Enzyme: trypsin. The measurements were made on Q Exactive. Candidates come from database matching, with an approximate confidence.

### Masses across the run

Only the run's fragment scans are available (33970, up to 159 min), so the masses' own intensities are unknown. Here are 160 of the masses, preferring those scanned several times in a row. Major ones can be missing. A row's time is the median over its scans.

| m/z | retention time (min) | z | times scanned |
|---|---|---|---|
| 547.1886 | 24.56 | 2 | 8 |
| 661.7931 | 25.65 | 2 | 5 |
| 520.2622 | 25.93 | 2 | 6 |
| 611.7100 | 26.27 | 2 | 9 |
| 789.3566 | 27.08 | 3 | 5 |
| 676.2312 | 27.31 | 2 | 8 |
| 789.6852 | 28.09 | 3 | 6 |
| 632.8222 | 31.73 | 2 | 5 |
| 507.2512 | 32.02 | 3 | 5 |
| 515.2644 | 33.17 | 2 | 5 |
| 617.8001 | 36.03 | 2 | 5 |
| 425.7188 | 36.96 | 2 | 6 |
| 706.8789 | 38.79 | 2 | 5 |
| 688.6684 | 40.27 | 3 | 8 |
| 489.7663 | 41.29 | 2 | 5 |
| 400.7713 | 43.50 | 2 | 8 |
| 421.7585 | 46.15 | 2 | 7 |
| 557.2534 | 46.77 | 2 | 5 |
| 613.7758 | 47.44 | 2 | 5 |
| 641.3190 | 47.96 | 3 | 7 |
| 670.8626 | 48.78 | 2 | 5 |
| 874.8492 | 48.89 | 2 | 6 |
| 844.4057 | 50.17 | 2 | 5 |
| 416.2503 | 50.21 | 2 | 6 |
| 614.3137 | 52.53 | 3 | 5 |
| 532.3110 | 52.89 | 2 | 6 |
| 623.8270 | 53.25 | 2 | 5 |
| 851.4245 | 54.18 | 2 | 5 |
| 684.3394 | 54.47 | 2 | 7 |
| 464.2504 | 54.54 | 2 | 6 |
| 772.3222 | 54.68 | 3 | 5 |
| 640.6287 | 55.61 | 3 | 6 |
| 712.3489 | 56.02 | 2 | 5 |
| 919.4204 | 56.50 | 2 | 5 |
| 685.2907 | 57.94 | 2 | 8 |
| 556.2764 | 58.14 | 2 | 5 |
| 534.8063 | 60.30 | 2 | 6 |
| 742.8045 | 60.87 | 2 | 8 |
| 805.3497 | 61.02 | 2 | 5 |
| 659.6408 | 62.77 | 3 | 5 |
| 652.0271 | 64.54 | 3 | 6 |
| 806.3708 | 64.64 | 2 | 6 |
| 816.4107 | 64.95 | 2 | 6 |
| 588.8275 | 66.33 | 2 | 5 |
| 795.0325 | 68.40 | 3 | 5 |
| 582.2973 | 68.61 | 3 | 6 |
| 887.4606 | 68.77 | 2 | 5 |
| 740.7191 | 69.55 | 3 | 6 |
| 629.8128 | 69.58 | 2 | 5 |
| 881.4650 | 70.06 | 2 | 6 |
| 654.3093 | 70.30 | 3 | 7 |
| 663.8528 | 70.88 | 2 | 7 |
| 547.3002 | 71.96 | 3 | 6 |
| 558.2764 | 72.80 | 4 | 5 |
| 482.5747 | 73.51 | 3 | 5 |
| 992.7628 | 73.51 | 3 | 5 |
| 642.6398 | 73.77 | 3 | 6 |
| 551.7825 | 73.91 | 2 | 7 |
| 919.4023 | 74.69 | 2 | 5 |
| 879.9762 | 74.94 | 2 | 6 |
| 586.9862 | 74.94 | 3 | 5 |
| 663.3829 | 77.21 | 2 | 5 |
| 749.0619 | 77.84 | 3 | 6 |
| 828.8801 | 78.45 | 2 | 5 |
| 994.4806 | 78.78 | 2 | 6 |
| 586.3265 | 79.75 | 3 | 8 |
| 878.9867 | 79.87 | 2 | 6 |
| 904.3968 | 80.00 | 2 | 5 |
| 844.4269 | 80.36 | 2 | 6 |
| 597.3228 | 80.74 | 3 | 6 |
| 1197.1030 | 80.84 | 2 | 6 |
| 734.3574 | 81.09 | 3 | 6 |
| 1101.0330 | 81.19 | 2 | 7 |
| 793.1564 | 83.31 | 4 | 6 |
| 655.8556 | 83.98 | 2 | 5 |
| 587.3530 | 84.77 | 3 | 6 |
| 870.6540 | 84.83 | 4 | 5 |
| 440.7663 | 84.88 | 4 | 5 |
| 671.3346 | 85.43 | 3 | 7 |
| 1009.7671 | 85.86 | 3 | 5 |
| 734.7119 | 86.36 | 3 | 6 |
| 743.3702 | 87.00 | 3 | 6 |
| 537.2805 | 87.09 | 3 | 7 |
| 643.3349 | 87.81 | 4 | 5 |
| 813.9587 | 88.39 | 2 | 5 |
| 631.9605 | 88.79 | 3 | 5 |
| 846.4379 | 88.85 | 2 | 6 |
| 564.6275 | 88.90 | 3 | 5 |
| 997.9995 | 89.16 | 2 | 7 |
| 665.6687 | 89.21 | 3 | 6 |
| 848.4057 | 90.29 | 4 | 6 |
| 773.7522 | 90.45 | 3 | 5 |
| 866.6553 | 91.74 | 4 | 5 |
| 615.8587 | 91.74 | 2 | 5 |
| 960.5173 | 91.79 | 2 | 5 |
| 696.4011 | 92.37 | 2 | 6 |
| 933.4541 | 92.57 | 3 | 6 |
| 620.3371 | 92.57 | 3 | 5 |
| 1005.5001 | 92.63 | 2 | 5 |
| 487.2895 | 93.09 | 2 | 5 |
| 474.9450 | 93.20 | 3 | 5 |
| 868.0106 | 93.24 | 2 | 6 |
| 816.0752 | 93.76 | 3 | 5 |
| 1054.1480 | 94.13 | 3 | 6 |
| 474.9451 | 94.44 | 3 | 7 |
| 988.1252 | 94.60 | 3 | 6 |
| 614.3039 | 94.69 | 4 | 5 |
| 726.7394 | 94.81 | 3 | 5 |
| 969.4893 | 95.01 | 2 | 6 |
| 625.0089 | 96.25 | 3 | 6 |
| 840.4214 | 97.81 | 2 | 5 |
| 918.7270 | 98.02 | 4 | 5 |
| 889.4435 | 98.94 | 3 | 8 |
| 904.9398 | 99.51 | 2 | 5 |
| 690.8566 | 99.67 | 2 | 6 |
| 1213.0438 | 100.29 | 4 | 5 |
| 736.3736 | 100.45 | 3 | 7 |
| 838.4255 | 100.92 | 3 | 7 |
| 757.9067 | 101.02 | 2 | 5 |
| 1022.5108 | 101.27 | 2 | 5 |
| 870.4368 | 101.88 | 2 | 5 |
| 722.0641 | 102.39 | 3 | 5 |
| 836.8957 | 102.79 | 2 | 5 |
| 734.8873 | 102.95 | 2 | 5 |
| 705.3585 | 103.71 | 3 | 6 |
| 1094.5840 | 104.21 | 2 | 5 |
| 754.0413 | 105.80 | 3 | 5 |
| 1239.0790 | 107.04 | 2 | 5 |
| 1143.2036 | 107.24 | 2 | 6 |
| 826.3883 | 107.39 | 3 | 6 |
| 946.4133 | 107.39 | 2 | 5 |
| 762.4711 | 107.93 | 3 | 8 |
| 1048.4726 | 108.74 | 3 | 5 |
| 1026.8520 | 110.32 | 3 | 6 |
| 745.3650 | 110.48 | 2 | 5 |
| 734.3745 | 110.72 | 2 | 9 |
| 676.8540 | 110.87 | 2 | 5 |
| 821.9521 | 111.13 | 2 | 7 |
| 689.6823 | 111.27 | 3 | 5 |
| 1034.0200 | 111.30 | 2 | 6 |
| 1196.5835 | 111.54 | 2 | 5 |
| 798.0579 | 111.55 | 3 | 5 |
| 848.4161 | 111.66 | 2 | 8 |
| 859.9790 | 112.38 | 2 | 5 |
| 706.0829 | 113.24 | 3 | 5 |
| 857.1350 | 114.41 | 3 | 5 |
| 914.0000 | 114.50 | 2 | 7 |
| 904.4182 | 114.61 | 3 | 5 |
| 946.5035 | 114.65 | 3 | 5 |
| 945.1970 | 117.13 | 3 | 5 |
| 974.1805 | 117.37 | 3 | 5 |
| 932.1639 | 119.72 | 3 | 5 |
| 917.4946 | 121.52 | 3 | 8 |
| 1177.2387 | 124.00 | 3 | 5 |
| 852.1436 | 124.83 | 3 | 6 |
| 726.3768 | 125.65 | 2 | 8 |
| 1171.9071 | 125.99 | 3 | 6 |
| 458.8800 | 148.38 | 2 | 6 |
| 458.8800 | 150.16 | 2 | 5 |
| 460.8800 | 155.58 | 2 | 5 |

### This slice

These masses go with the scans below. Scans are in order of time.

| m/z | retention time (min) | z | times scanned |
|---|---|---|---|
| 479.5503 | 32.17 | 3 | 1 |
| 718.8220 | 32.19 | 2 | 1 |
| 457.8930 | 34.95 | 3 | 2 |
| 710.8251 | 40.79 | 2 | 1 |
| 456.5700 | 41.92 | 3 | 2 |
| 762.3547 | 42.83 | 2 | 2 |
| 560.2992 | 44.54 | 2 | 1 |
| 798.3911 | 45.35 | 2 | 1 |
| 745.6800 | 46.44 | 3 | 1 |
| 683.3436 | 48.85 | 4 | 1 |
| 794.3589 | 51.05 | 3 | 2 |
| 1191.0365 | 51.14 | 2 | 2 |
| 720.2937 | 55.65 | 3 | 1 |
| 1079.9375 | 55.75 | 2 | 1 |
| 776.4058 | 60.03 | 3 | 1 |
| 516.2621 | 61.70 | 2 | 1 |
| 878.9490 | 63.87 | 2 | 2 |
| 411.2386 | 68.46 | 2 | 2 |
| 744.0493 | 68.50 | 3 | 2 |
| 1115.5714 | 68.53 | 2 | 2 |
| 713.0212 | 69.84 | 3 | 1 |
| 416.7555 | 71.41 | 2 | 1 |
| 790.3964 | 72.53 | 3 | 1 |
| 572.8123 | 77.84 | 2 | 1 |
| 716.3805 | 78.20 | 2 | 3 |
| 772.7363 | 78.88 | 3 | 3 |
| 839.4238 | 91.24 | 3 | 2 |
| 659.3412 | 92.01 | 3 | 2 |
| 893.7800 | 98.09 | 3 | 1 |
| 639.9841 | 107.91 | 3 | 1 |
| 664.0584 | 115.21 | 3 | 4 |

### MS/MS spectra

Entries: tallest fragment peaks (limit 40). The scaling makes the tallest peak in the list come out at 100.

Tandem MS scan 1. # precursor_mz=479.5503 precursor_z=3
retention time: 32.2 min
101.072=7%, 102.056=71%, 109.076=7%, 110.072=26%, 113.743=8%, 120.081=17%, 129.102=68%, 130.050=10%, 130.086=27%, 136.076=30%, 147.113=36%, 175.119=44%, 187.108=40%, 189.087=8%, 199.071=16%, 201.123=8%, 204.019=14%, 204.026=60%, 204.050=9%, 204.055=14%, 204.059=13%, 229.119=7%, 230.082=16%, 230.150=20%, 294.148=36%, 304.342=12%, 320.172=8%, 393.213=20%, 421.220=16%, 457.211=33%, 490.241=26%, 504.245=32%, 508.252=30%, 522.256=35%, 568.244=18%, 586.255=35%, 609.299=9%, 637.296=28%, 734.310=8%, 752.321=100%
Annotation: 102.056 (Imm-E) | 129.102 (y1-H2O) | 130.086 (y1-NH3) | 136.076 (Imm-Y) | 147.113 (y1) | 189.087 (int. TS) | 201.123 (int. VE-CO) | 229.119 (int. VE) | 230.150 (y2-CH4SO) | 294.148 (y2) | 320.172 (b2) | 393.213 (y3-CH4SO) | 421.220 (b3) | 457.211 (y3) | 490.241 (b4-H2O) | 508.252 (b4) | 522.256 (y4-CH4SO) | 568.244 (y4-H2O) | 586.255 (y4) | 609.299 (a5) | 637.296 (b5) | 734.310 (b6-H2O) | 752.321 (b6)
First choice: RYTSEDVEYM[+15.9949]K
Confidence: almost certain, 99%
Also possible: none in contention

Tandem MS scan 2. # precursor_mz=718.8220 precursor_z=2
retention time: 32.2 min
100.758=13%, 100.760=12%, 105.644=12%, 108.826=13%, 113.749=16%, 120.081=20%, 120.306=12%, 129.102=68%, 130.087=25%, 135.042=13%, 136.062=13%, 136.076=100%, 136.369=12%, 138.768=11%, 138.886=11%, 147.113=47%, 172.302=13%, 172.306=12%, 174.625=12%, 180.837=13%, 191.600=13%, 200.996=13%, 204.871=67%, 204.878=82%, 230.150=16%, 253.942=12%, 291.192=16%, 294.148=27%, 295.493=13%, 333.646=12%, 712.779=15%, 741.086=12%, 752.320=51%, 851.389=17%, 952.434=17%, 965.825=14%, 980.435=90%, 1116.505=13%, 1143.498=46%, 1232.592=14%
Same neutral mass as scan 1, in a different charge state and at about the same time. The peaks in common include scan 1's b6, y1 and y2.
Annotation: 129.102 (y1-H2O) | 130.087 (y1-NH3) | 136.076 (Imm-Y) | 147.113 (y1) | 230.150 (y2-CH4SO) | 294.148 (y2) | 752.320 (b6) | 851.389 (b7) | 952.434 (a8) | 980.435 (b8) | 1143.498 (b9)
First choice: RYTSEDVEYM[+15.9949]K
Confidence: almost certain, 99%
Also possible: none in contention

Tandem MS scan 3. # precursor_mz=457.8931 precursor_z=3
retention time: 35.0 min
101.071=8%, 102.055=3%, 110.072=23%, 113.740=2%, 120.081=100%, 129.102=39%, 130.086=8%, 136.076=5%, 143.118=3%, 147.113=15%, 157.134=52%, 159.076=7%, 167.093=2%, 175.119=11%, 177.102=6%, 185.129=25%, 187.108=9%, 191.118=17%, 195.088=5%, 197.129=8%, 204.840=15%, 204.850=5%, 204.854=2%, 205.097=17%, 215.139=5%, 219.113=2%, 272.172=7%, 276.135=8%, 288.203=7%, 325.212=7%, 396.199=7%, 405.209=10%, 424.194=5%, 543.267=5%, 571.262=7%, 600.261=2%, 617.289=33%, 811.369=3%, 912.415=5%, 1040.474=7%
Annotation: 110.072 (Imm-H) | 120.081 (Imm-F) | 129.102 (y1-H2O) | 130.086 (y1-NH3) | 147.113 (y1) | 157.134 (a2) | 159.076 (int. TG) | 167.093 (int. GH-CO) | 177.102 (int. FG-CO) | 185.129 (b2) | 191.118 (int. AF-CO) | 195.088 (int. GH) | 205.097 (int. FG) | 219.113 (int. AF) | 276.135 (int. AFG) | 405.209 (y4) | 600.261 (y6-NH3) | 617.289 (y6) | 811.369 (y8) | 912.415 (y9) | 1040.474 (y11)
First choice: IAFGATGHPDGSNK
Confidence: almost certain, 99%
Also possible: none in contention

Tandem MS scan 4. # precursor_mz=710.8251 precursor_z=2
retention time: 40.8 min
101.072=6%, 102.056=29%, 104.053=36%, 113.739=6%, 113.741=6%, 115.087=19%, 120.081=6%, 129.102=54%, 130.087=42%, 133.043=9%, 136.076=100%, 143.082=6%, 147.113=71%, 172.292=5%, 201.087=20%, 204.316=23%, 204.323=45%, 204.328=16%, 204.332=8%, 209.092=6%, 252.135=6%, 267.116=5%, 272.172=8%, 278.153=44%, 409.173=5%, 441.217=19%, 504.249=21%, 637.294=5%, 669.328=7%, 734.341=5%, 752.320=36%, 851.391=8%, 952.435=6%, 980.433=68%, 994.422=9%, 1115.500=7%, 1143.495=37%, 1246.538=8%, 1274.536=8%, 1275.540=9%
Against scan 1, the neutral mass is about 15.99 Da lighter. Shared peaks include scan 1's b5, b6 and y1. Shifted by that mass: scan 1's y2 to 278.153, y3 to 441.217.
Annotation: 102.056 (Imm-E) | 104.053 (Imm-M) | 129.102 (y1-H2O) | 130.087 (y1-NH3) | 136.076 (Imm-Y) | 147.113 (y1) | 278.153 (y2) | 441.217 (y3) | 637.294 (b5) | 669.328 (y5) | 752.320 (b6) | 851.391 (b7) | 952.435 (a8) | 980.433 (b8) | 1115.500 (a9) | 1143.495 (b9) | 1246.538 (y10-H2O) | 1274.536 (b10) | 1275.540 (b10 isotope)
First choice: RYTSEDVEYMK
Confidence: almost certain, 99%
Also possible: none in contention

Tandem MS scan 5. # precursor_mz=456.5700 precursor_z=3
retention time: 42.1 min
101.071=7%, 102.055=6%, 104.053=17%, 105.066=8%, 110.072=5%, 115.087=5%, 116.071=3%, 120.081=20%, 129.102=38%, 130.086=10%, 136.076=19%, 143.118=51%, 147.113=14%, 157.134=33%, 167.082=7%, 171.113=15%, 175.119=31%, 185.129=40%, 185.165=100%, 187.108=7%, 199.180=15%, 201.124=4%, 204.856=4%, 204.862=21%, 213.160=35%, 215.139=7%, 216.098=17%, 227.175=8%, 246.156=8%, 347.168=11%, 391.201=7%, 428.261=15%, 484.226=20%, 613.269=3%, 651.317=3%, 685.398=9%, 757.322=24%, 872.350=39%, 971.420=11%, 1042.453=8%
Annotation: 102.055 (Imm-E) | 110.072 (Imm-H) | 143.118 (int. AV-CO) | 157.134 (int. IA-CO) | 171.113 (int. AV) | 175.119 (y1) | 185.129 (int. IA) | 185.165 (a2) | 199.180 (int. LI-CO) | 213.160 (b2) | 227.175 (int. LI) | 347.168 (y3) | 484.226 (y4) | 613.269 (y5) | 757.322 (y7) | 872.350 (y8) | 971.420 (y9) | 1042.453 (y10)
First choice: VLIAVDGSEHGDR
Confidence: almost certain, 99%
Also possible: none in contention

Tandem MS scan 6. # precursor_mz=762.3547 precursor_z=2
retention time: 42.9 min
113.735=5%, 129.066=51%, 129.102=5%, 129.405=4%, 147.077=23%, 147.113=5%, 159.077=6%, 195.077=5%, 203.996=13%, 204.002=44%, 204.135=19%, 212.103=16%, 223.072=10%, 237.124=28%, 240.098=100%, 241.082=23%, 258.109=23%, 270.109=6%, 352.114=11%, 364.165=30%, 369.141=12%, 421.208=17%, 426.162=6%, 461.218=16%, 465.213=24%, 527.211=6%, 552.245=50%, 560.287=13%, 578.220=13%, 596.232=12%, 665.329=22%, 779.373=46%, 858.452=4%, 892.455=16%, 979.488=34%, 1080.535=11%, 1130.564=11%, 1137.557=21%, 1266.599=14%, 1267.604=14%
Annotation: 129.102 (y1-H2O) | 147.113 (y1) | 159.077 (int. GT) | 204.135 (y2) | 240.098 (b2-H2O) | 241.082 (b2-NH3) | 258.109 (b2) | 364.165 (y3) | 369.141 (b3-H2O) | 426.162 (b4-H2O) | 465.213 (y4) | 527.211 (b5-H2O) | 552.245 (y5) | 665.329 (y6) | 779.373 (y7) | 892.455 (y8) | 979.488 (y9) | 1080.535 (y10) | 1137.557 (y11) | 1266.599 (y12) | 1267.604 (y12 isotope)
First choice: EQEGTSINLSTC[+57.0215]GK
Confidence: almost certain, 99%
Also possible: none in contention

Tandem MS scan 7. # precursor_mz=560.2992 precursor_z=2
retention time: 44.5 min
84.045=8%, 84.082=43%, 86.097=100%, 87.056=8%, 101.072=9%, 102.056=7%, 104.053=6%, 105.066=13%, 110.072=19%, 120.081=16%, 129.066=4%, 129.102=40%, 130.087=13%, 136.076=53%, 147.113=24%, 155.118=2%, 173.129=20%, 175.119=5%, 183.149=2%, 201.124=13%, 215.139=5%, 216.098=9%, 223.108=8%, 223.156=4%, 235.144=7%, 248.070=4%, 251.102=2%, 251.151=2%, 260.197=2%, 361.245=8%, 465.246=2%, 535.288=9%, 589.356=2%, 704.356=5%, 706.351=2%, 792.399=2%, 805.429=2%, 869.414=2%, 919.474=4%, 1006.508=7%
Annotation: 84.082 (Imm-K-NH3) | 86.097 (Imm-L/I) | 87.056 (Imm-N) | 129.102 (y1-H2O) | 130.087 (y1-NH3) | 147.113 (y1) | 173.129 (a2) | 201.124 (b2) | 260.197 (y2) | 361.245 (y3) | 589.356 (y5) | 805.429 (y7) | 919.474 (y8) | 1006.508 (y9)
First choice: LSNTDDITIK
Confidence: almost certain, 99%
Also possible: none in contention

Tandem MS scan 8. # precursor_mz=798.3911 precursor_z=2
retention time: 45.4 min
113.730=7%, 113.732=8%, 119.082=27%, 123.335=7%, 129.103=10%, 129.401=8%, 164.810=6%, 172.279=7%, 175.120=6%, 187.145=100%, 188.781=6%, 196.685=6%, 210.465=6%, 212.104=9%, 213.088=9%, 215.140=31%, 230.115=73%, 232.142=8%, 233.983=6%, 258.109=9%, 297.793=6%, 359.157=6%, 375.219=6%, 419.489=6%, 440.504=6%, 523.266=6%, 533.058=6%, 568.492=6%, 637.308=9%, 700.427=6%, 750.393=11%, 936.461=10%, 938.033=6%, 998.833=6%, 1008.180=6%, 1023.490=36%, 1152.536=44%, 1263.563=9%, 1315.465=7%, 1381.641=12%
Annotation: 175.120 (y1) | 187.145 (a2) | 212.104 (int. TQ-H2O) | 215.140 (b2) | 230.115 (int. TQ) | 232.142 (y2) | 258.109 (int. QE) | 359.157 (int. TQE) | 523.266 (y4) | 637.308 (y5) | 750.393 (y6) | 936.461 (y8) | 1023.490 (y9) | 1152.536 (y10) | 1263.563 (y11-NH3) | 1381.641 (y12)
First choice: TITQESGELNYQGR
Confidence: almost certain, 99%
Also possible: none in contention

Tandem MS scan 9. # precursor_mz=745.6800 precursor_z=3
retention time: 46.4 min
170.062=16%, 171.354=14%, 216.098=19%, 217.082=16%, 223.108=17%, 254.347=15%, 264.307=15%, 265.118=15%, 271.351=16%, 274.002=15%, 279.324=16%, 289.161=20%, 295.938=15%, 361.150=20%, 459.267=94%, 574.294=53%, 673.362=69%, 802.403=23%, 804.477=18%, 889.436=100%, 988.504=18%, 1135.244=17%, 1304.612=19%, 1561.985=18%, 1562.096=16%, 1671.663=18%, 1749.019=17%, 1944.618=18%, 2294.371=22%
Annotation: 216.098 (int. SQ) | 217.082 (int. SE) | 223.108 (a2) | 289.161 (y2) | 361.150 (b3-H2O) | 459.267 (y4) | 574.294 (y5) | 673.362 (y6) | 802.403 (y7) | 889.436 (y8) | 988.504 (y9) | 1304.612 (y12)
First choice: YSQLQSSHDSNVSEVDGLRN
Confidence: highly likely, 90%
Also possible: none in contention

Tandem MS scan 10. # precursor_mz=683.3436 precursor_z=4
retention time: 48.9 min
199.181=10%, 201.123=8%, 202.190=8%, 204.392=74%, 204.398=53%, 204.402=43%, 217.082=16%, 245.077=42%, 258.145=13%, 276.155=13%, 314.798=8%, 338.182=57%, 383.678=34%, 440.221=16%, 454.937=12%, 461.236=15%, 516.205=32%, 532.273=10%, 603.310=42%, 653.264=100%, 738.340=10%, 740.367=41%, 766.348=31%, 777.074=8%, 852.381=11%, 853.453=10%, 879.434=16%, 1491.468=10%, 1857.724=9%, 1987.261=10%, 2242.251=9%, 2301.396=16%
Annotation: 258.145 (y2-H2O) | 276.155 (y2) | 383.678 (b6++) | 440.221 (b7++) | 461.236 (y4) | 516.205 (b4) | 532.273 (y5) | 603.310 (y6) | 653.264 (b5) | 740.367 (y7) | 766.348 (b6) | 853.453 (y8) | 879.434 (b7)
First choice: ERDDHLLLAENDKQEALHAAANEK
Confidence: highly likely, 90%
Also possible: none in contention

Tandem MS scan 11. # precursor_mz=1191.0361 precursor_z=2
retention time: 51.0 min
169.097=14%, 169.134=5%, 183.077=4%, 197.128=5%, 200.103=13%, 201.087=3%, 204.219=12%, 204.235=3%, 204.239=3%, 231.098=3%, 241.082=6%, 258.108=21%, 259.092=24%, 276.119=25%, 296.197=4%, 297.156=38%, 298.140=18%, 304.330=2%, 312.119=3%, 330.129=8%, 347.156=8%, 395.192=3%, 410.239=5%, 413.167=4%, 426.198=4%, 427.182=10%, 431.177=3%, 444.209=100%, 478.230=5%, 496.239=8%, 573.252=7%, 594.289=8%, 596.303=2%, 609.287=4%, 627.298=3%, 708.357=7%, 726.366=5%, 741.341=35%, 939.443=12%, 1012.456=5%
Annotation: 169.097 (int. PA) | 169.134 (int. PV-CO) | 183.077 (b2-H2O) | 197.128 (int. PV) | 200.103 (int. AQ) | 201.087 (b2) | 231.098 (int. ET) | 258.108 (y2-H2O) | 259.092 (y2-NH3) | 276.119 (y2) | 296.197 (int. PVV) | 297.156 (int. PAQ) | 298.140 (int. PAE) | 312.119 (b3-H2O) | 330.129 (b3) | 347.156 (y3) | 395.192 (int. PAEP) | 410.239 (int. PVVN) | 413.167 (b4-H2O) | 426.198 (y4-H2O) | 427.182 (y4-NH3) | 431.177 (b4) | 444.209 (y4) | 496.239 (int. PTPAE) | 573.252 (y5) | 594.289 (int. PAEPAQ) | 596.303 (int. PVVNGE) | 609.287 (b6-H2O) | 627.298 (b6) | 708.357 (b7-H2O) | 726.366 (b7) | 741.341 (y7) | 939.443 (y9)
First choice: EAETPVVNGEASEEPTPAEPAQE
Confidence: almost certain, 99%
Also possible: none in contention

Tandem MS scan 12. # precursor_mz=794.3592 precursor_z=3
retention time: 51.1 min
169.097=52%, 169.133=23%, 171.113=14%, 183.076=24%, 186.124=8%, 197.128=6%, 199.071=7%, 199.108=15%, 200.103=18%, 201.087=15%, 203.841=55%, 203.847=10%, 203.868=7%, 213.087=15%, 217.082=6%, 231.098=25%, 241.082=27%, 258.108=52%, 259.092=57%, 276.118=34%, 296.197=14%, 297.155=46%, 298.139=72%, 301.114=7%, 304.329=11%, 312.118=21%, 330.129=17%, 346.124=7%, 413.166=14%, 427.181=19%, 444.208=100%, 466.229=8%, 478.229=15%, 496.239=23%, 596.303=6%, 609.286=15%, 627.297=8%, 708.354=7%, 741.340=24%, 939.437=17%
The same neutral mass as scan 11, at another charge and at about the same time. Recurring here: that scan's b2, b3, b6, y2, y4, y7 and y9.
Annotation: 169.097 (int. PA) | 169.133 (int. PV-CO) | 171.113 (int. TP-CO) | 183.076 (b2-H2O) | 197.128 (int. PV) | 199.071 (int. SE-H2O) | 199.108 (int. TP) | 200.103 (int. AQ) | 201.087 (b2) | 213.087 (int. ET-H2O) | 217.082 (int. SE) | 231.098 (int. ET) | 258.108 (y2-H2O) | 259.092 (y2-NH3) | 276.118 (y2) | 296.197 (int. PVV) | 297.155 (int. PAQ) | 298.139 (int. PAE) | 301.114 (int. NGE) | 312.118 (b3-H2O) | 330.129 (b3) | 346.124 (int. SEE) | 413.166 (b4-H2O) | 427.181 (y4-NH3) | 444.208 (y4) | 466.229 (int. PAEPA) | 496.239 (int. PTPAE) | 596.303 (int. PVVNGE) | 609.286 (b6-H2O) | 627.297 (b6) | 708.354 (b7-H2O) | 741.340 (y7) | 939.437 (y9)
First choice: EAETPVVNGEASEEPTPAEPAQE
Confidence: highly likely, 90%
Also possible: none in contention

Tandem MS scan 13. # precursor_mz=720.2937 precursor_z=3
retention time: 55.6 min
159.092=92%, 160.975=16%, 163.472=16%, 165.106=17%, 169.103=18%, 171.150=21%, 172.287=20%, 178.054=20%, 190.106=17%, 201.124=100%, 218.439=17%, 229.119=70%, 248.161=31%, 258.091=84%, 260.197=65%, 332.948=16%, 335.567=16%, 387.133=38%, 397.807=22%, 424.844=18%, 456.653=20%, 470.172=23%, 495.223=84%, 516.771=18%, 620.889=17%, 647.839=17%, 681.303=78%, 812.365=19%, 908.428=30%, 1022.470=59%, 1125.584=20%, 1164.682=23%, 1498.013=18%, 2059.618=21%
Annotation: 159.092 (Imm-W) | 201.124 (a2) | 229.119 (b2) | 248.161 (y2) | 258.091 (int. PC[+57.0215]) | 387.133 (int. EPC[+57.0215]) | 495.223 (y4) | 681.303 (y5) | 908.428 (y8) | 1022.470 (y9)
First choice: VEPC[+57.0215]ETC[+57.0215]TC[+57.0215]NGGLWSC[+57.0215]TK
Confidence: highly likely, 90%
Also possible: none in contention

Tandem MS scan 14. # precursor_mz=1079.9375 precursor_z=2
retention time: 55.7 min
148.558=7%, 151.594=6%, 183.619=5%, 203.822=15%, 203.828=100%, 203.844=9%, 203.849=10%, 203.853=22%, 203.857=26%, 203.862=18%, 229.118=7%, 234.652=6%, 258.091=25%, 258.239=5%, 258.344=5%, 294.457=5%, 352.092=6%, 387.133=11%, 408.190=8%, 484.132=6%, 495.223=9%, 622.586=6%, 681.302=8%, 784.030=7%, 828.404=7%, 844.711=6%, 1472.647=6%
The same neutral mass as scan 13, at another charge and at about the same time. Shared peaks include that scan's b2, y4 and y5.
Annotation: 229.118 (b2) | 408.190 (y3) | 495.223 (y4) | 681.302 (y5)
First choice: VEPC[+57.0215]ETC[+57.0215]TC[+57.0215]NGGLWSC[+57.0215]TK
Confidence: about even, 60%
Also possible: something else (about even, 40%)

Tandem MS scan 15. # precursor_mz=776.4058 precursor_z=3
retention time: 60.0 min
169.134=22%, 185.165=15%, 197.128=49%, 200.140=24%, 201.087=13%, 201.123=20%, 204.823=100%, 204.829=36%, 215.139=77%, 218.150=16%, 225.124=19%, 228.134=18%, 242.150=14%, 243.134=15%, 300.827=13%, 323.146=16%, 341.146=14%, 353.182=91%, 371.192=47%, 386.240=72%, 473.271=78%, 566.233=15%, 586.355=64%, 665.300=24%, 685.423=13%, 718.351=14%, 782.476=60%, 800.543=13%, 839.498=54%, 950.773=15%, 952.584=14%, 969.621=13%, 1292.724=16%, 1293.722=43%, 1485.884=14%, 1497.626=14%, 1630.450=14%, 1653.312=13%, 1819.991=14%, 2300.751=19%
Annotation: 169.134 (int. PV-CO) | 197.128 (int. PV) | 200.140 (y2-H2O) | 201.123 (y2-NH3) | 215.139 (a2) | 218.150 (y2) | 225.124 (b2-H2O) | 228.134 (y5-H2O++) | 242.150 (int. LQ) | 243.134 (b2) | 323.146 (int. GHQ) | 341.146 (int. PGAD) | 353.182 (b3-H2O) | 371.192 (b3) | 386.240 (y4) | 473.271 (y5) | 586.355 (y6) | 685.423 (y7) | 782.476 (y8) | 839.498 (y9) | 952.584 (y10) | 1292.724 (y14)
First choice: ELQVNEGHQPGADLGPVISPAAK
Confidence: almost certain, 99%
Also possible: none in contention

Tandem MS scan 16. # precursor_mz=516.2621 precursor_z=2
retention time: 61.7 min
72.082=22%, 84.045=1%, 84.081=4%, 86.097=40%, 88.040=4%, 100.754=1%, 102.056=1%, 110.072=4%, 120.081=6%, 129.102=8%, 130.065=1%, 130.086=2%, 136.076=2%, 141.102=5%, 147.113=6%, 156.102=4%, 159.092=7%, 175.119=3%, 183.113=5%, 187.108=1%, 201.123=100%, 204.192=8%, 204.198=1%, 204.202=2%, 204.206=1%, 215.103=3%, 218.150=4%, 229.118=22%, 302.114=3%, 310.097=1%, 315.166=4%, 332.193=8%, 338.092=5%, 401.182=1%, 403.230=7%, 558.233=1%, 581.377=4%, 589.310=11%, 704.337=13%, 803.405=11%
Annotation: 72.082 (Imm-V) | 84.081 (Imm-K-NH3) | 86.097 (Imm-L/I) | 88.040 (a1) | 129.102 (y1-H2O) | 130.086 (y1-NH3) | 147.113 (y1) | 159.092 (Imm-W) | 187.108 (int. VD-CO) | 201.123 (a2) | 215.103 (int. VD) | 218.150 (y2) | 229.118 (b2) | 302.114 (int. DW) | 315.166 (y3-NH3) | 332.193 (y3) | 401.182 (int. VDW) | 403.230 (y4) | 589.310 (y5) | 704.337 (y6) | 803.405 (y7)
First choice: DIVDWANAK
Confidence: almost certain, 99%
Also possible: none in contention

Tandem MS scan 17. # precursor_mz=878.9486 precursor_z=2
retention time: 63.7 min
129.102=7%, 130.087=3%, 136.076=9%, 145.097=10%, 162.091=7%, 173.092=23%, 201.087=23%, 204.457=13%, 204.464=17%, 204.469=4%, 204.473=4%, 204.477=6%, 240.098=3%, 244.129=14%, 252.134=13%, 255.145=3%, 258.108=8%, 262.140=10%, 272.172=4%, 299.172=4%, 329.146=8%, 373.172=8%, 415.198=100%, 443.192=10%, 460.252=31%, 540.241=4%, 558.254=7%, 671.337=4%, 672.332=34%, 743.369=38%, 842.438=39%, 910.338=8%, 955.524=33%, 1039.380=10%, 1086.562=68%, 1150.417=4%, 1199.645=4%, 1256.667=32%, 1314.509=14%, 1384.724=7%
Annotation: 145.097 (a2) | 173.092 (b2) | 201.087 (int. AE) | 240.098 (int. EQ-H2O) | 244.129 (b3) | 255.145 (y2-NH3) | 258.108 (int. EQ) | 272.172 (y2) | 299.172 (int. QGI) | 329.146 (int. AEQ) | 373.172 (b4) | 460.252 (y4) | 540.241 (b6-H2O) | 558.254 (b6) | 671.337 (b7) | 672.332 (y6) | 743.369 (y7) | 842.438 (y8) | 955.524 (y9) | 1086.562 (y10) | 1199.645 (y11) | 1256.667 (y12) | 1384.724 (y13)
First choice: TAAEQGIMIVAPDTSPR
Confidence: almost certain, 99%
Also possible: none in contention

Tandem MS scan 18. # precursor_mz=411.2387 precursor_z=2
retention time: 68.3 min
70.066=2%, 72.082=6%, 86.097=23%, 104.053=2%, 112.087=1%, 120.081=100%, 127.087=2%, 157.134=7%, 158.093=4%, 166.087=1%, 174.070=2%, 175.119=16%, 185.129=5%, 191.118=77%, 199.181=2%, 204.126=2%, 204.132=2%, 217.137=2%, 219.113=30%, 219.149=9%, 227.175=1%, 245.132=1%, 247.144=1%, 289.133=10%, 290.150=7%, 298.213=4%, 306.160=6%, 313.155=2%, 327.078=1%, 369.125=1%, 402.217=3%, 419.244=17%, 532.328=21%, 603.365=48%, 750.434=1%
Annotation: 86.097 (Imm-L/I) | 104.053 (Imm-M) | 112.087 (Imm-R-NH3) | 120.081 (Imm-F) | 157.134 (int. AL-CO) | 158.093 (y1-NH3) | 175.119 (y1) | 185.129 (int. AL) | 191.118 (a2) | 199.181 (int. LI-CO) | 217.137 (int. IM-CO) | 219.113 (b2) | 227.175 (int. LI) | 245.132 (int. IM) | 289.133 (y2-NH3) | 290.150 (b3) | 298.213 (int. ALI) | 306.160 (y2) | 402.217 (y3-NH3) | 419.244 (y3) | 532.328 (y4) | 603.365 (y5) | 750.434 (y6)
First choice: AFALIMR
Confidence: almost certain, 98%
Also possible: none in contention

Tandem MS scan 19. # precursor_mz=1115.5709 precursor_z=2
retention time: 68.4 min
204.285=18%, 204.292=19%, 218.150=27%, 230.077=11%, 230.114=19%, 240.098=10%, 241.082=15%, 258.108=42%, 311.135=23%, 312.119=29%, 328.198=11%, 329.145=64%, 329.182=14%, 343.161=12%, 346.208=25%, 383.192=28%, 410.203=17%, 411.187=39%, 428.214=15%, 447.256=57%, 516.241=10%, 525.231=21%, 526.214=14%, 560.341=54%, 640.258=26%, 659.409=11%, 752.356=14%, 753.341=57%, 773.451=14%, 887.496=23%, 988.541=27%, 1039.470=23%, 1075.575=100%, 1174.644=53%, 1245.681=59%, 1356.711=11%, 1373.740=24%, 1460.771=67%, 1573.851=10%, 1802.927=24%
Annotation: 218.150 (y2) | 230.077 (int. DN) | 230.114 (a2) | 240.098 (b2-H2O) | 241.082 (b2-NH3) | 258.108 (b2) | 311.135 (b3-H2O) | 312.119 (b3-NH3) | 328.198 (y3-H2O) | 329.145 (b3) | 329.182 (y3-NH3) | 343.161 (int. DNL) | 346.208 (y3) | 410.203 (b4-H2O) | 411.187 (b4-NH3) | 428.214 (b4) | 447.256 (y4) | 525.231 (b5-H2O) | 526.214 (b5-NH3) | 560.341 (y5) | 640.258 (b6-NH3) | 659.409 (y6) | 752.356 (b7-H2O) | 753.341 (b7-NH3) | 773.451 (y7) | 887.496 (y8) | 988.541 (y9) | 1039.470 (b10-NH3) | 1075.575 (y10) | 1174.644 (y11) | 1245.681 (y12) | 1356.711 (y13-NH3) | 1373.740 (y13) | 1460.771 (y14) | 1573.851 (y15) | 1802.927 (y17)
First choice: QEAVDNLSQAVSTNNVLTQAK
Confidence: almost certain, 99%
Also possible: none in contention

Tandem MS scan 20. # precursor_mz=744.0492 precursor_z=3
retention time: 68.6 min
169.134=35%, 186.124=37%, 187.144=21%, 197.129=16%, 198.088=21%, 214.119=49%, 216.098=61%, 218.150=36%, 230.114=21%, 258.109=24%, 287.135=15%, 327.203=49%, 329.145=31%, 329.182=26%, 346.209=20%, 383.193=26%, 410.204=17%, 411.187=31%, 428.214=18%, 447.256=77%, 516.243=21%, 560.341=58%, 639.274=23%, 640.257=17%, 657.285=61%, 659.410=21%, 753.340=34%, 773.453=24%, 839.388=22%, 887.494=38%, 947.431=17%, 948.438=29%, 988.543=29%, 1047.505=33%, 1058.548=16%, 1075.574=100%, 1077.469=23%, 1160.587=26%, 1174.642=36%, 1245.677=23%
Same neutral mass as scan 19, in a different charge state and at about the same time. Recurring here: that scan's y5, y6, y7, y8, y9, y10, y11 and y12.
Annotation: 186.124 (int. NV-CO) | 198.088 (int. SQ-H2O) | 214.119 (int. NV) | 216.098 (int. SQ) | 218.150 (y2) | 230.114 (a2) | 258.109 (b2) | 287.135 (int. SQA) | 327.203 (int. NVL) | 329.145 (b3) | 329.182 (y3-NH3) | 346.209 (y3) | 410.204 (b4-H2O) | 411.187 (b4-NH3) | 428.214 (b4) | 447.256 (y4) | 560.341 (y5) | 639.274 (b6-H2O) | 640.257 (b6-NH3) | 657.285 (b6) | 659.410 (y6) | 753.340 (b7-NH3) | 773.453 (y7) | 839.388 (b8-H2O) | 887.494 (y8) | 988.543 (y9) | 1058.548 (y10-NH3) | 1075.574 (y10) | 1174.642 (y11) | 1245.677 (y12)
First choice: QEAVDNLSQAVSTNNVLTQAK
Confidence: almost certain, 99%
Also possible: none in contention

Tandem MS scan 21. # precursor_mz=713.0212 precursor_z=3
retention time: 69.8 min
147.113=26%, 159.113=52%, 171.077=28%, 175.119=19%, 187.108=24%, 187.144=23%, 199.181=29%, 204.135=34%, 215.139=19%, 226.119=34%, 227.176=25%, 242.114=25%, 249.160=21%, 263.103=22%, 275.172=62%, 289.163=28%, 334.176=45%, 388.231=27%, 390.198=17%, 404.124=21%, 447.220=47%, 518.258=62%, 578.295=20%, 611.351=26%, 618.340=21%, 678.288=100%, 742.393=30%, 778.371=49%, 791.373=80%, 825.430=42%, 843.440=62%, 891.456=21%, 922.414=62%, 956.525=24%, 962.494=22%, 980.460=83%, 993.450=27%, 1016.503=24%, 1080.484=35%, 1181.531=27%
Annotation: 147.113 (y1) | 187.108 (y2-NH3) | 187.144 (int. TI-CO) | 204.135 (y2) | 215.139 (int. TI) | 226.119 (int. PQ) | 275.172 (y3) | 390.198 (y4) | 404.124 (int. C[+57.0215]AGD) | 447.220 (y5) | 518.258 (y6) | 611.351 (b6) | 678.288 (y7) | 742.393 (b7) | 791.373 (y8) | 825.430 (b8-H2O) | 843.440 (b8) | 922.414 (y9) | 956.525 (b9) | 993.450 (y10) | 1016.503 (y20-H2O++) | 1080.484 (y11) | 1181.531 (y12)
First choice: SGIKPQMTITSAMLC[+57.0215]AGDAGK
Confidence: almost certain, 99%
Also possible: none in contention

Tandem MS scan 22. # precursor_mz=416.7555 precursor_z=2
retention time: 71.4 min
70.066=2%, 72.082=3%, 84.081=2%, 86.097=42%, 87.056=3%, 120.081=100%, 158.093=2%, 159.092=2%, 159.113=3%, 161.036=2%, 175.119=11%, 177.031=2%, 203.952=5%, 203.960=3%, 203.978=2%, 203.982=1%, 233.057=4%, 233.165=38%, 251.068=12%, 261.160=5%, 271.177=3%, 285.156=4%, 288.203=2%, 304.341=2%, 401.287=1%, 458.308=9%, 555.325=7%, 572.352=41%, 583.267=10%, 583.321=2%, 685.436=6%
Annotation: 86.097 (Imm-L/I) | 87.056 (Imm-N) | 120.081 (Imm-F) | 158.093 (y1-NH3) | 175.119 (y1) | 233.165 (a2) | 261.160 (b2) | 271.177 (y2-NH3) | 285.156 (int. LNG) | 288.203 (y2) | 401.287 (y3) | 458.308 (y4) | 555.325 (y5-NH3) | 572.352 (y5) | 685.436 (y6)
First choice: FLNGLLR
Confidence: about even, 40%
Also possible: FINGILR (about even, 40%); FLNVALR (less likely, 20%)

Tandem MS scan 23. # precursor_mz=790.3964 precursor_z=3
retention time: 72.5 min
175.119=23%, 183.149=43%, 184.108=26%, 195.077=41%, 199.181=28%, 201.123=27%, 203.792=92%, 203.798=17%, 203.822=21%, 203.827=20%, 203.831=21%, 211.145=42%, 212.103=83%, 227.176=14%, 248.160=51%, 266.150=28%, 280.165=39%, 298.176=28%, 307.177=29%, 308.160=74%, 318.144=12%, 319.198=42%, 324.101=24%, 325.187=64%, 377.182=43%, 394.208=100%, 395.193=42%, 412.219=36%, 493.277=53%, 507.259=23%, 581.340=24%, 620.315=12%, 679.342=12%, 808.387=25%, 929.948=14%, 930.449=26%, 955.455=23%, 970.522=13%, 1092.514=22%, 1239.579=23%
Annotation: 183.149 (int. PL-CO) | 184.108 (a2) | 195.077 (b2-NH3) | 201.123 (int. LS) | 211.145 (int. PL) | 212.103 (b2) | 248.160 (y2) | 280.165 (int. PLS-H2O) | 298.176 (int. PLS) | 307.177 (b3-H2O) | 308.160 (b3-NH3) | 319.198 (y3) | 325.187 (b3) | 394.208 (b4-H2O) | 395.193 (b4-NH3) | 412.219 (b4) | 493.277 (b5-H2O) | 507.259 (y5) | 620.315 (int. PLTNGH) | 679.342 (y7) | 808.387 (y8) | 929.948 (y17++) | 930.449 (y17++ isotope) | 955.455 (y9) | 1092.514 (y10) | 1239.579 (y11)
First choice: NPLSVPLTNGHFHFEATGMATK
Confidence: almost certain, 99%
Also possible: none in contention

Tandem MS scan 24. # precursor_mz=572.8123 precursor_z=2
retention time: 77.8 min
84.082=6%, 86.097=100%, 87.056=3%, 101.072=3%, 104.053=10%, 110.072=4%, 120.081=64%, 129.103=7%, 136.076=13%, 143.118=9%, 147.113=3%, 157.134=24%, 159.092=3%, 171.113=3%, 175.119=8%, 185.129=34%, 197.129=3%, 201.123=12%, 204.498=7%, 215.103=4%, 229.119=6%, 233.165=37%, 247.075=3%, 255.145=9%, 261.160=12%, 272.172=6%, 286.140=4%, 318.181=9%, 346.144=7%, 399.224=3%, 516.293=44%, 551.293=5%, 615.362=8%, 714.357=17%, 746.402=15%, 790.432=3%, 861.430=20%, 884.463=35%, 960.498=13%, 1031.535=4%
Annotation: 86.097 (Imm-L/I) | 101.072 (Imm-Q) | 120.081 (Imm-F) | 136.076 (Imm-Y) | 143.118 (int. LG-CO) | 171.113 (int. LG) | 175.119 (y1) | 233.165 (a2) | 261.160 (b2) | 318.181 (b3) | 551.293 (y4) | 714.357 (y5) | 884.463 (y7)
First choice: FLGIYTQFR
Confidence: almost certain, 98%
Also possible: none in contention

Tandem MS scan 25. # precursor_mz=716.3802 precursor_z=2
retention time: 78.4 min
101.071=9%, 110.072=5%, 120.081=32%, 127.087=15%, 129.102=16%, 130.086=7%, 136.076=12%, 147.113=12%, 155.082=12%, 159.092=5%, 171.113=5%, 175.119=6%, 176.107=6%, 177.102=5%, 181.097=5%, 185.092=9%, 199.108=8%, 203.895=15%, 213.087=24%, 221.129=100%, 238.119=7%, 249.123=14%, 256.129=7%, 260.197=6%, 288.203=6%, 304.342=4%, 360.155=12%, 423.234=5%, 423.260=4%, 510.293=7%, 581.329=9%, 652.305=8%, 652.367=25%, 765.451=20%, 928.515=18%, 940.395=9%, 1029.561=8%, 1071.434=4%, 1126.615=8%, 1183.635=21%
Annotation: no ion series assigned
First choice: no peptide assigned

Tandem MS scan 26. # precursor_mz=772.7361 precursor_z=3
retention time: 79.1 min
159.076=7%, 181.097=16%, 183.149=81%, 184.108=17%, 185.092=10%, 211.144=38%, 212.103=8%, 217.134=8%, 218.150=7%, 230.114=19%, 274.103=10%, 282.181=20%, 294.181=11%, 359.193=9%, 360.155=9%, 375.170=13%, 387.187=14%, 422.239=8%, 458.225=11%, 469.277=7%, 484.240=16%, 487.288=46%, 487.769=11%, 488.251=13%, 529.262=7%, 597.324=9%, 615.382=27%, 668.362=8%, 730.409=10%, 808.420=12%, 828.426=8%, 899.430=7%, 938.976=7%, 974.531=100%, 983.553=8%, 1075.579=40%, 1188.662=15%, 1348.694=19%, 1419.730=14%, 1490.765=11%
Annotation: 159.076 (int. GT) | 183.149 (int. PI-CO) | 211.144 (int. PI) | 212.103 (b3-H2O) | 218.150 (y2) | 230.114 (b3) | 274.103 (int. ASD) | 282.181 (int. PIA) | 360.155 (int. PFD) | 375.170 (int. C[+57.0215]IT) | 387.187 (int. IASD) | 422.239 (b5-H2O) | 469.277 (y5-H2O) | 484.240 (int. PIASD) | 487.288 (y5) | 487.769 (y9++) | 488.251 (int. PFDK) | 597.324 (int. PIASDI) | 615.382 (y6) | 730.409 (y7) | 808.420 (b9-H2O) | 938.976 (y18++) | 974.531 (y9) | 1075.579 (y10) | 1188.662 (y11) | 1348.694 (y12) | 1419.730 (y13) | 1490.765 (y14)
First choice: AGTPIASDIAAC[+57.0215]ITPFDKPATAK
Confidence: almost certain, 99%
Also possible: none in contention

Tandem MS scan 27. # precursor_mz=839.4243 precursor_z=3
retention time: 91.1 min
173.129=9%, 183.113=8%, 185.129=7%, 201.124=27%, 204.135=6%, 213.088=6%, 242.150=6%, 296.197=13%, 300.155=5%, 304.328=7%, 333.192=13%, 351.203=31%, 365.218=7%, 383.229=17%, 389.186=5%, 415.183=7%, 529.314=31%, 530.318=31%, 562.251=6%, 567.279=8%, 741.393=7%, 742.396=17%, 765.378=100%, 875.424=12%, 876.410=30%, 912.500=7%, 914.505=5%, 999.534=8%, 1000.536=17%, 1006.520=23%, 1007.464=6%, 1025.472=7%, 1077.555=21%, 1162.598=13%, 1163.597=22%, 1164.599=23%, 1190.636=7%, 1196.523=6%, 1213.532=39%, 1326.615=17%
Annotation: no ion series assigned
First choice: unknown

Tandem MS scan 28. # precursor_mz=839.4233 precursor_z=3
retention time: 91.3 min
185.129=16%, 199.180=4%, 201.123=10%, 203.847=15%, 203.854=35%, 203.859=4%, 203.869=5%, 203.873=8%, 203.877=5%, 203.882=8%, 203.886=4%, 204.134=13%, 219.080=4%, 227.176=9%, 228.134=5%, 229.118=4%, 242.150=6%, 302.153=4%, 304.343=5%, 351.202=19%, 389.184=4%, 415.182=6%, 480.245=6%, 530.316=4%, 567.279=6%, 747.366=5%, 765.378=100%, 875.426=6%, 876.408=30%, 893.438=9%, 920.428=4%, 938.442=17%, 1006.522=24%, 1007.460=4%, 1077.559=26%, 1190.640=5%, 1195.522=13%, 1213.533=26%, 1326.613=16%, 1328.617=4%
Annotation: no ion series assigned
First choice: no confident match

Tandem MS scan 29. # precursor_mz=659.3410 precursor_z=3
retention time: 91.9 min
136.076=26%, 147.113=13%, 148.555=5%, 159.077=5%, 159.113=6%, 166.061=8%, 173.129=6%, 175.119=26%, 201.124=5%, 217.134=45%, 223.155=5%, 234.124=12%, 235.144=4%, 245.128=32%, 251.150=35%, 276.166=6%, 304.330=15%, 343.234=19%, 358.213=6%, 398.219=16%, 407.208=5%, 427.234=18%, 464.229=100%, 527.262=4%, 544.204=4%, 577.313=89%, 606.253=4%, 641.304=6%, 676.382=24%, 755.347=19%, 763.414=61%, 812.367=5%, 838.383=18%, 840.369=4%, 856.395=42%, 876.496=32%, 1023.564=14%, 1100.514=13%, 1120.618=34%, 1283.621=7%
Annotation: 173.129 (int. LS-CO) | 175.119 (y1) | 201.124 (int. LS) | 217.134 (int. PF-CO) | 223.155 (a2) | 245.128 (int. PF) | 251.150 (b2) | 276.166 (y2) | 358.213 (int. PFL) | 398.219 (b3) | 407.208 (y3) | 464.229 (y4) | 527.262 (b4) | 577.313 (y5) | 641.304 (b5) | 676.382 (y6) | 755.347 (b6) | 763.414 (y7) | 838.383 (b7-H2O) | 856.395 (b7) | 876.496 (y8) | 1023.564 (y9) | 1100.514 (b9) | 1120.618 (y10)
First choice: IHFENNTPFLSVLGMTR
Confidence: almost certain, 99%
Also possible: none in contention

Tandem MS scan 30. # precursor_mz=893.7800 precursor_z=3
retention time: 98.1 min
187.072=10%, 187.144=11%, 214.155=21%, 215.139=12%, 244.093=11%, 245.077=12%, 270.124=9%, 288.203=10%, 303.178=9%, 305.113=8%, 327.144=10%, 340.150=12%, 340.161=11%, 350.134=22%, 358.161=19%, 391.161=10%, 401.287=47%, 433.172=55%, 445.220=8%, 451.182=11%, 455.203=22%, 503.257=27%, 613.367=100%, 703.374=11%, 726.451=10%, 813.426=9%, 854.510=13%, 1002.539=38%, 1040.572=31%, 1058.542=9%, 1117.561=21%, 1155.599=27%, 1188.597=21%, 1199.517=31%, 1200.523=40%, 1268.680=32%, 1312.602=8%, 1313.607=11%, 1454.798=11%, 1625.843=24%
Annotation: 187.072 (b2) | 187.144 (int. TL-CO) | 215.139 (int. TL) | 245.077 (int. DQ[+0.9840]) | 288.203 (y2) | 350.134 (b3) | 401.287 (y3) | 433.172 (b4-H2O) | 451.182 (b4) | 613.367 (y5) | 726.451 (y6) | 813.426 (y15++) | 854.510 (y7) | 1040.572 (y9) | 1155.599 (y10) | 1268.680 (y11) | 1625.843 (y15)
First choice: DAYTLFDQ[+0.9840]VGDGKIDGEQIPDLLR
Confidence: about even, 55%
Also possible: DAYTLFDQVGDGKIDGEQIPDLLR picked at isotope +1 (less likely, 35%)

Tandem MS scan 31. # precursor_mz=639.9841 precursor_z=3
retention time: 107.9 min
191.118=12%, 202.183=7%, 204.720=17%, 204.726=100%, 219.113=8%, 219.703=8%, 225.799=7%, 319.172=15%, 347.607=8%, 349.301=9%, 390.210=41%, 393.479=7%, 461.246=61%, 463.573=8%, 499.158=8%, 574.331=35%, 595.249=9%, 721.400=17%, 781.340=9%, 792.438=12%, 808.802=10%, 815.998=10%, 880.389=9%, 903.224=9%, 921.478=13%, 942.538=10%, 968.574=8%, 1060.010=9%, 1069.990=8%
Annotation: 191.118 (a2) | 219.113 (b2) | 319.172 (y3) | 390.210 (y4) | 461.246 (y5) | 574.331 (y6) | 595.249 (b6) | 721.400 (y7) | 792.438 (y8) | 880.389 (b9-H2O) | 921.478 (y9)
First choice: FAGGDFTTTVEAFIAASGR
Confidence: almost certain, 99%
Also possible: none in contention

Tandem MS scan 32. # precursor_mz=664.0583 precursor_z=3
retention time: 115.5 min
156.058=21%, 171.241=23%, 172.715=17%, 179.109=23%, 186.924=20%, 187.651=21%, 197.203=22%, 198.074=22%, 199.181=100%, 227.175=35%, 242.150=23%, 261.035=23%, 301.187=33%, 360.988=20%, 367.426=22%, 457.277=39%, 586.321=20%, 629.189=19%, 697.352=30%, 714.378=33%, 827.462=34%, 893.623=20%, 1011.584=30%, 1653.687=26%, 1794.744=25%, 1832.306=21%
Annotation: 199.181 (a2) | 227.175 (b2) | 242.150 (int. LQ) | 301.187 (y3) | 457.277 (y5) | 586.321 (y6) | 697.352 (y7-NH3) | 714.378 (y7) | 827.462 (y8) | 1011.584 (y10)
First choice: ILAPTLAEAVALLQEGVGPK
Confidence: highly likely, 90%
Also possible: none in contention

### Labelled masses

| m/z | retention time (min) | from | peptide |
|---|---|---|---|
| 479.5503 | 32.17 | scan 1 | RYTSEDVEYM[+15.9949]K |
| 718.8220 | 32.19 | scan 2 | RYTSEDVEYM[+15.9949]K |
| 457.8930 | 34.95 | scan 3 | IAFGATGHPDGSNK |
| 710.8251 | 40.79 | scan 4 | RYTSEDVEYMK |
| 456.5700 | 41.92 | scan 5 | VLIAVDGSEHGDR |
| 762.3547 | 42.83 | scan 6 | EQEGTSINLSTC[+57.0215]GK |
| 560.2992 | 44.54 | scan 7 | LSNTDDITIK |
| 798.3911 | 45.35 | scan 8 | TITQESGELNYQGR |
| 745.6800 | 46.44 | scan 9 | YSQLQSSHDSNVSEVDGLRN |
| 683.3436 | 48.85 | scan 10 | ERDDHLLLAENDKQEALHAAANEK |
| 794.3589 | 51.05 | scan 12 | EAETPVVNGEASEEPTPAEPAQE |
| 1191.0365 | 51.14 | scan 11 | EAETPVVNGEASEEPTPAEPAQE |
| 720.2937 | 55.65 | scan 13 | VEPC[+57.0215]ETC[+57.0215]TC[+57.0215]NGGLWSC[+57.0215]TK |
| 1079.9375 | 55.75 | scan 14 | VEPC[+57.0215]ETC[+57.0215]TC[+57.0215]NGGLWSC[+57.0215]TK (uncertain) |
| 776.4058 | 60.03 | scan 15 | ELQVNEGHQPGADLGPVISPAAK |
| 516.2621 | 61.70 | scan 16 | DIVDWANAK |
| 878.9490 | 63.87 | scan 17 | TAAEQGIMIVAPDTSPR |
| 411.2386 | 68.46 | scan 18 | AFALIMR |
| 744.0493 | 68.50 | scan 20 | QEAVDNLSQAVSTNNVLTQAK |
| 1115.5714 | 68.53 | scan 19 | QEAVDNLSQAVSTNNVLTQAK |
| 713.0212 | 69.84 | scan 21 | SGIKPQMTITSAMLC[+57.0215]AGDAGK |
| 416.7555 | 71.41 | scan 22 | FLNGLLR (only a guess) |
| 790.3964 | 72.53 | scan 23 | NPLSVPLTNGHFHFEATGMATK |
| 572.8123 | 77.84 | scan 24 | FLGIYTQFR |
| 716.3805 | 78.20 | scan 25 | not assigned |
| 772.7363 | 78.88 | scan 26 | AGTPIASDIAAC[+57.0215]ITPFDKPATAK |
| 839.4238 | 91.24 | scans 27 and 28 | not assigned |
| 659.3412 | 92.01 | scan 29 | IHFENNTPFLSVLGMTR |
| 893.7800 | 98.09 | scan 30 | DAYTLFDQ[+0.9840]VGDGKIDGEQIPDLLR (uncertain) |
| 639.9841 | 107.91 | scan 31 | FAGGDFTTTVEAFIAASGR |
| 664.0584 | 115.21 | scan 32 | ILAPTLAEAVALLQEGVGPK |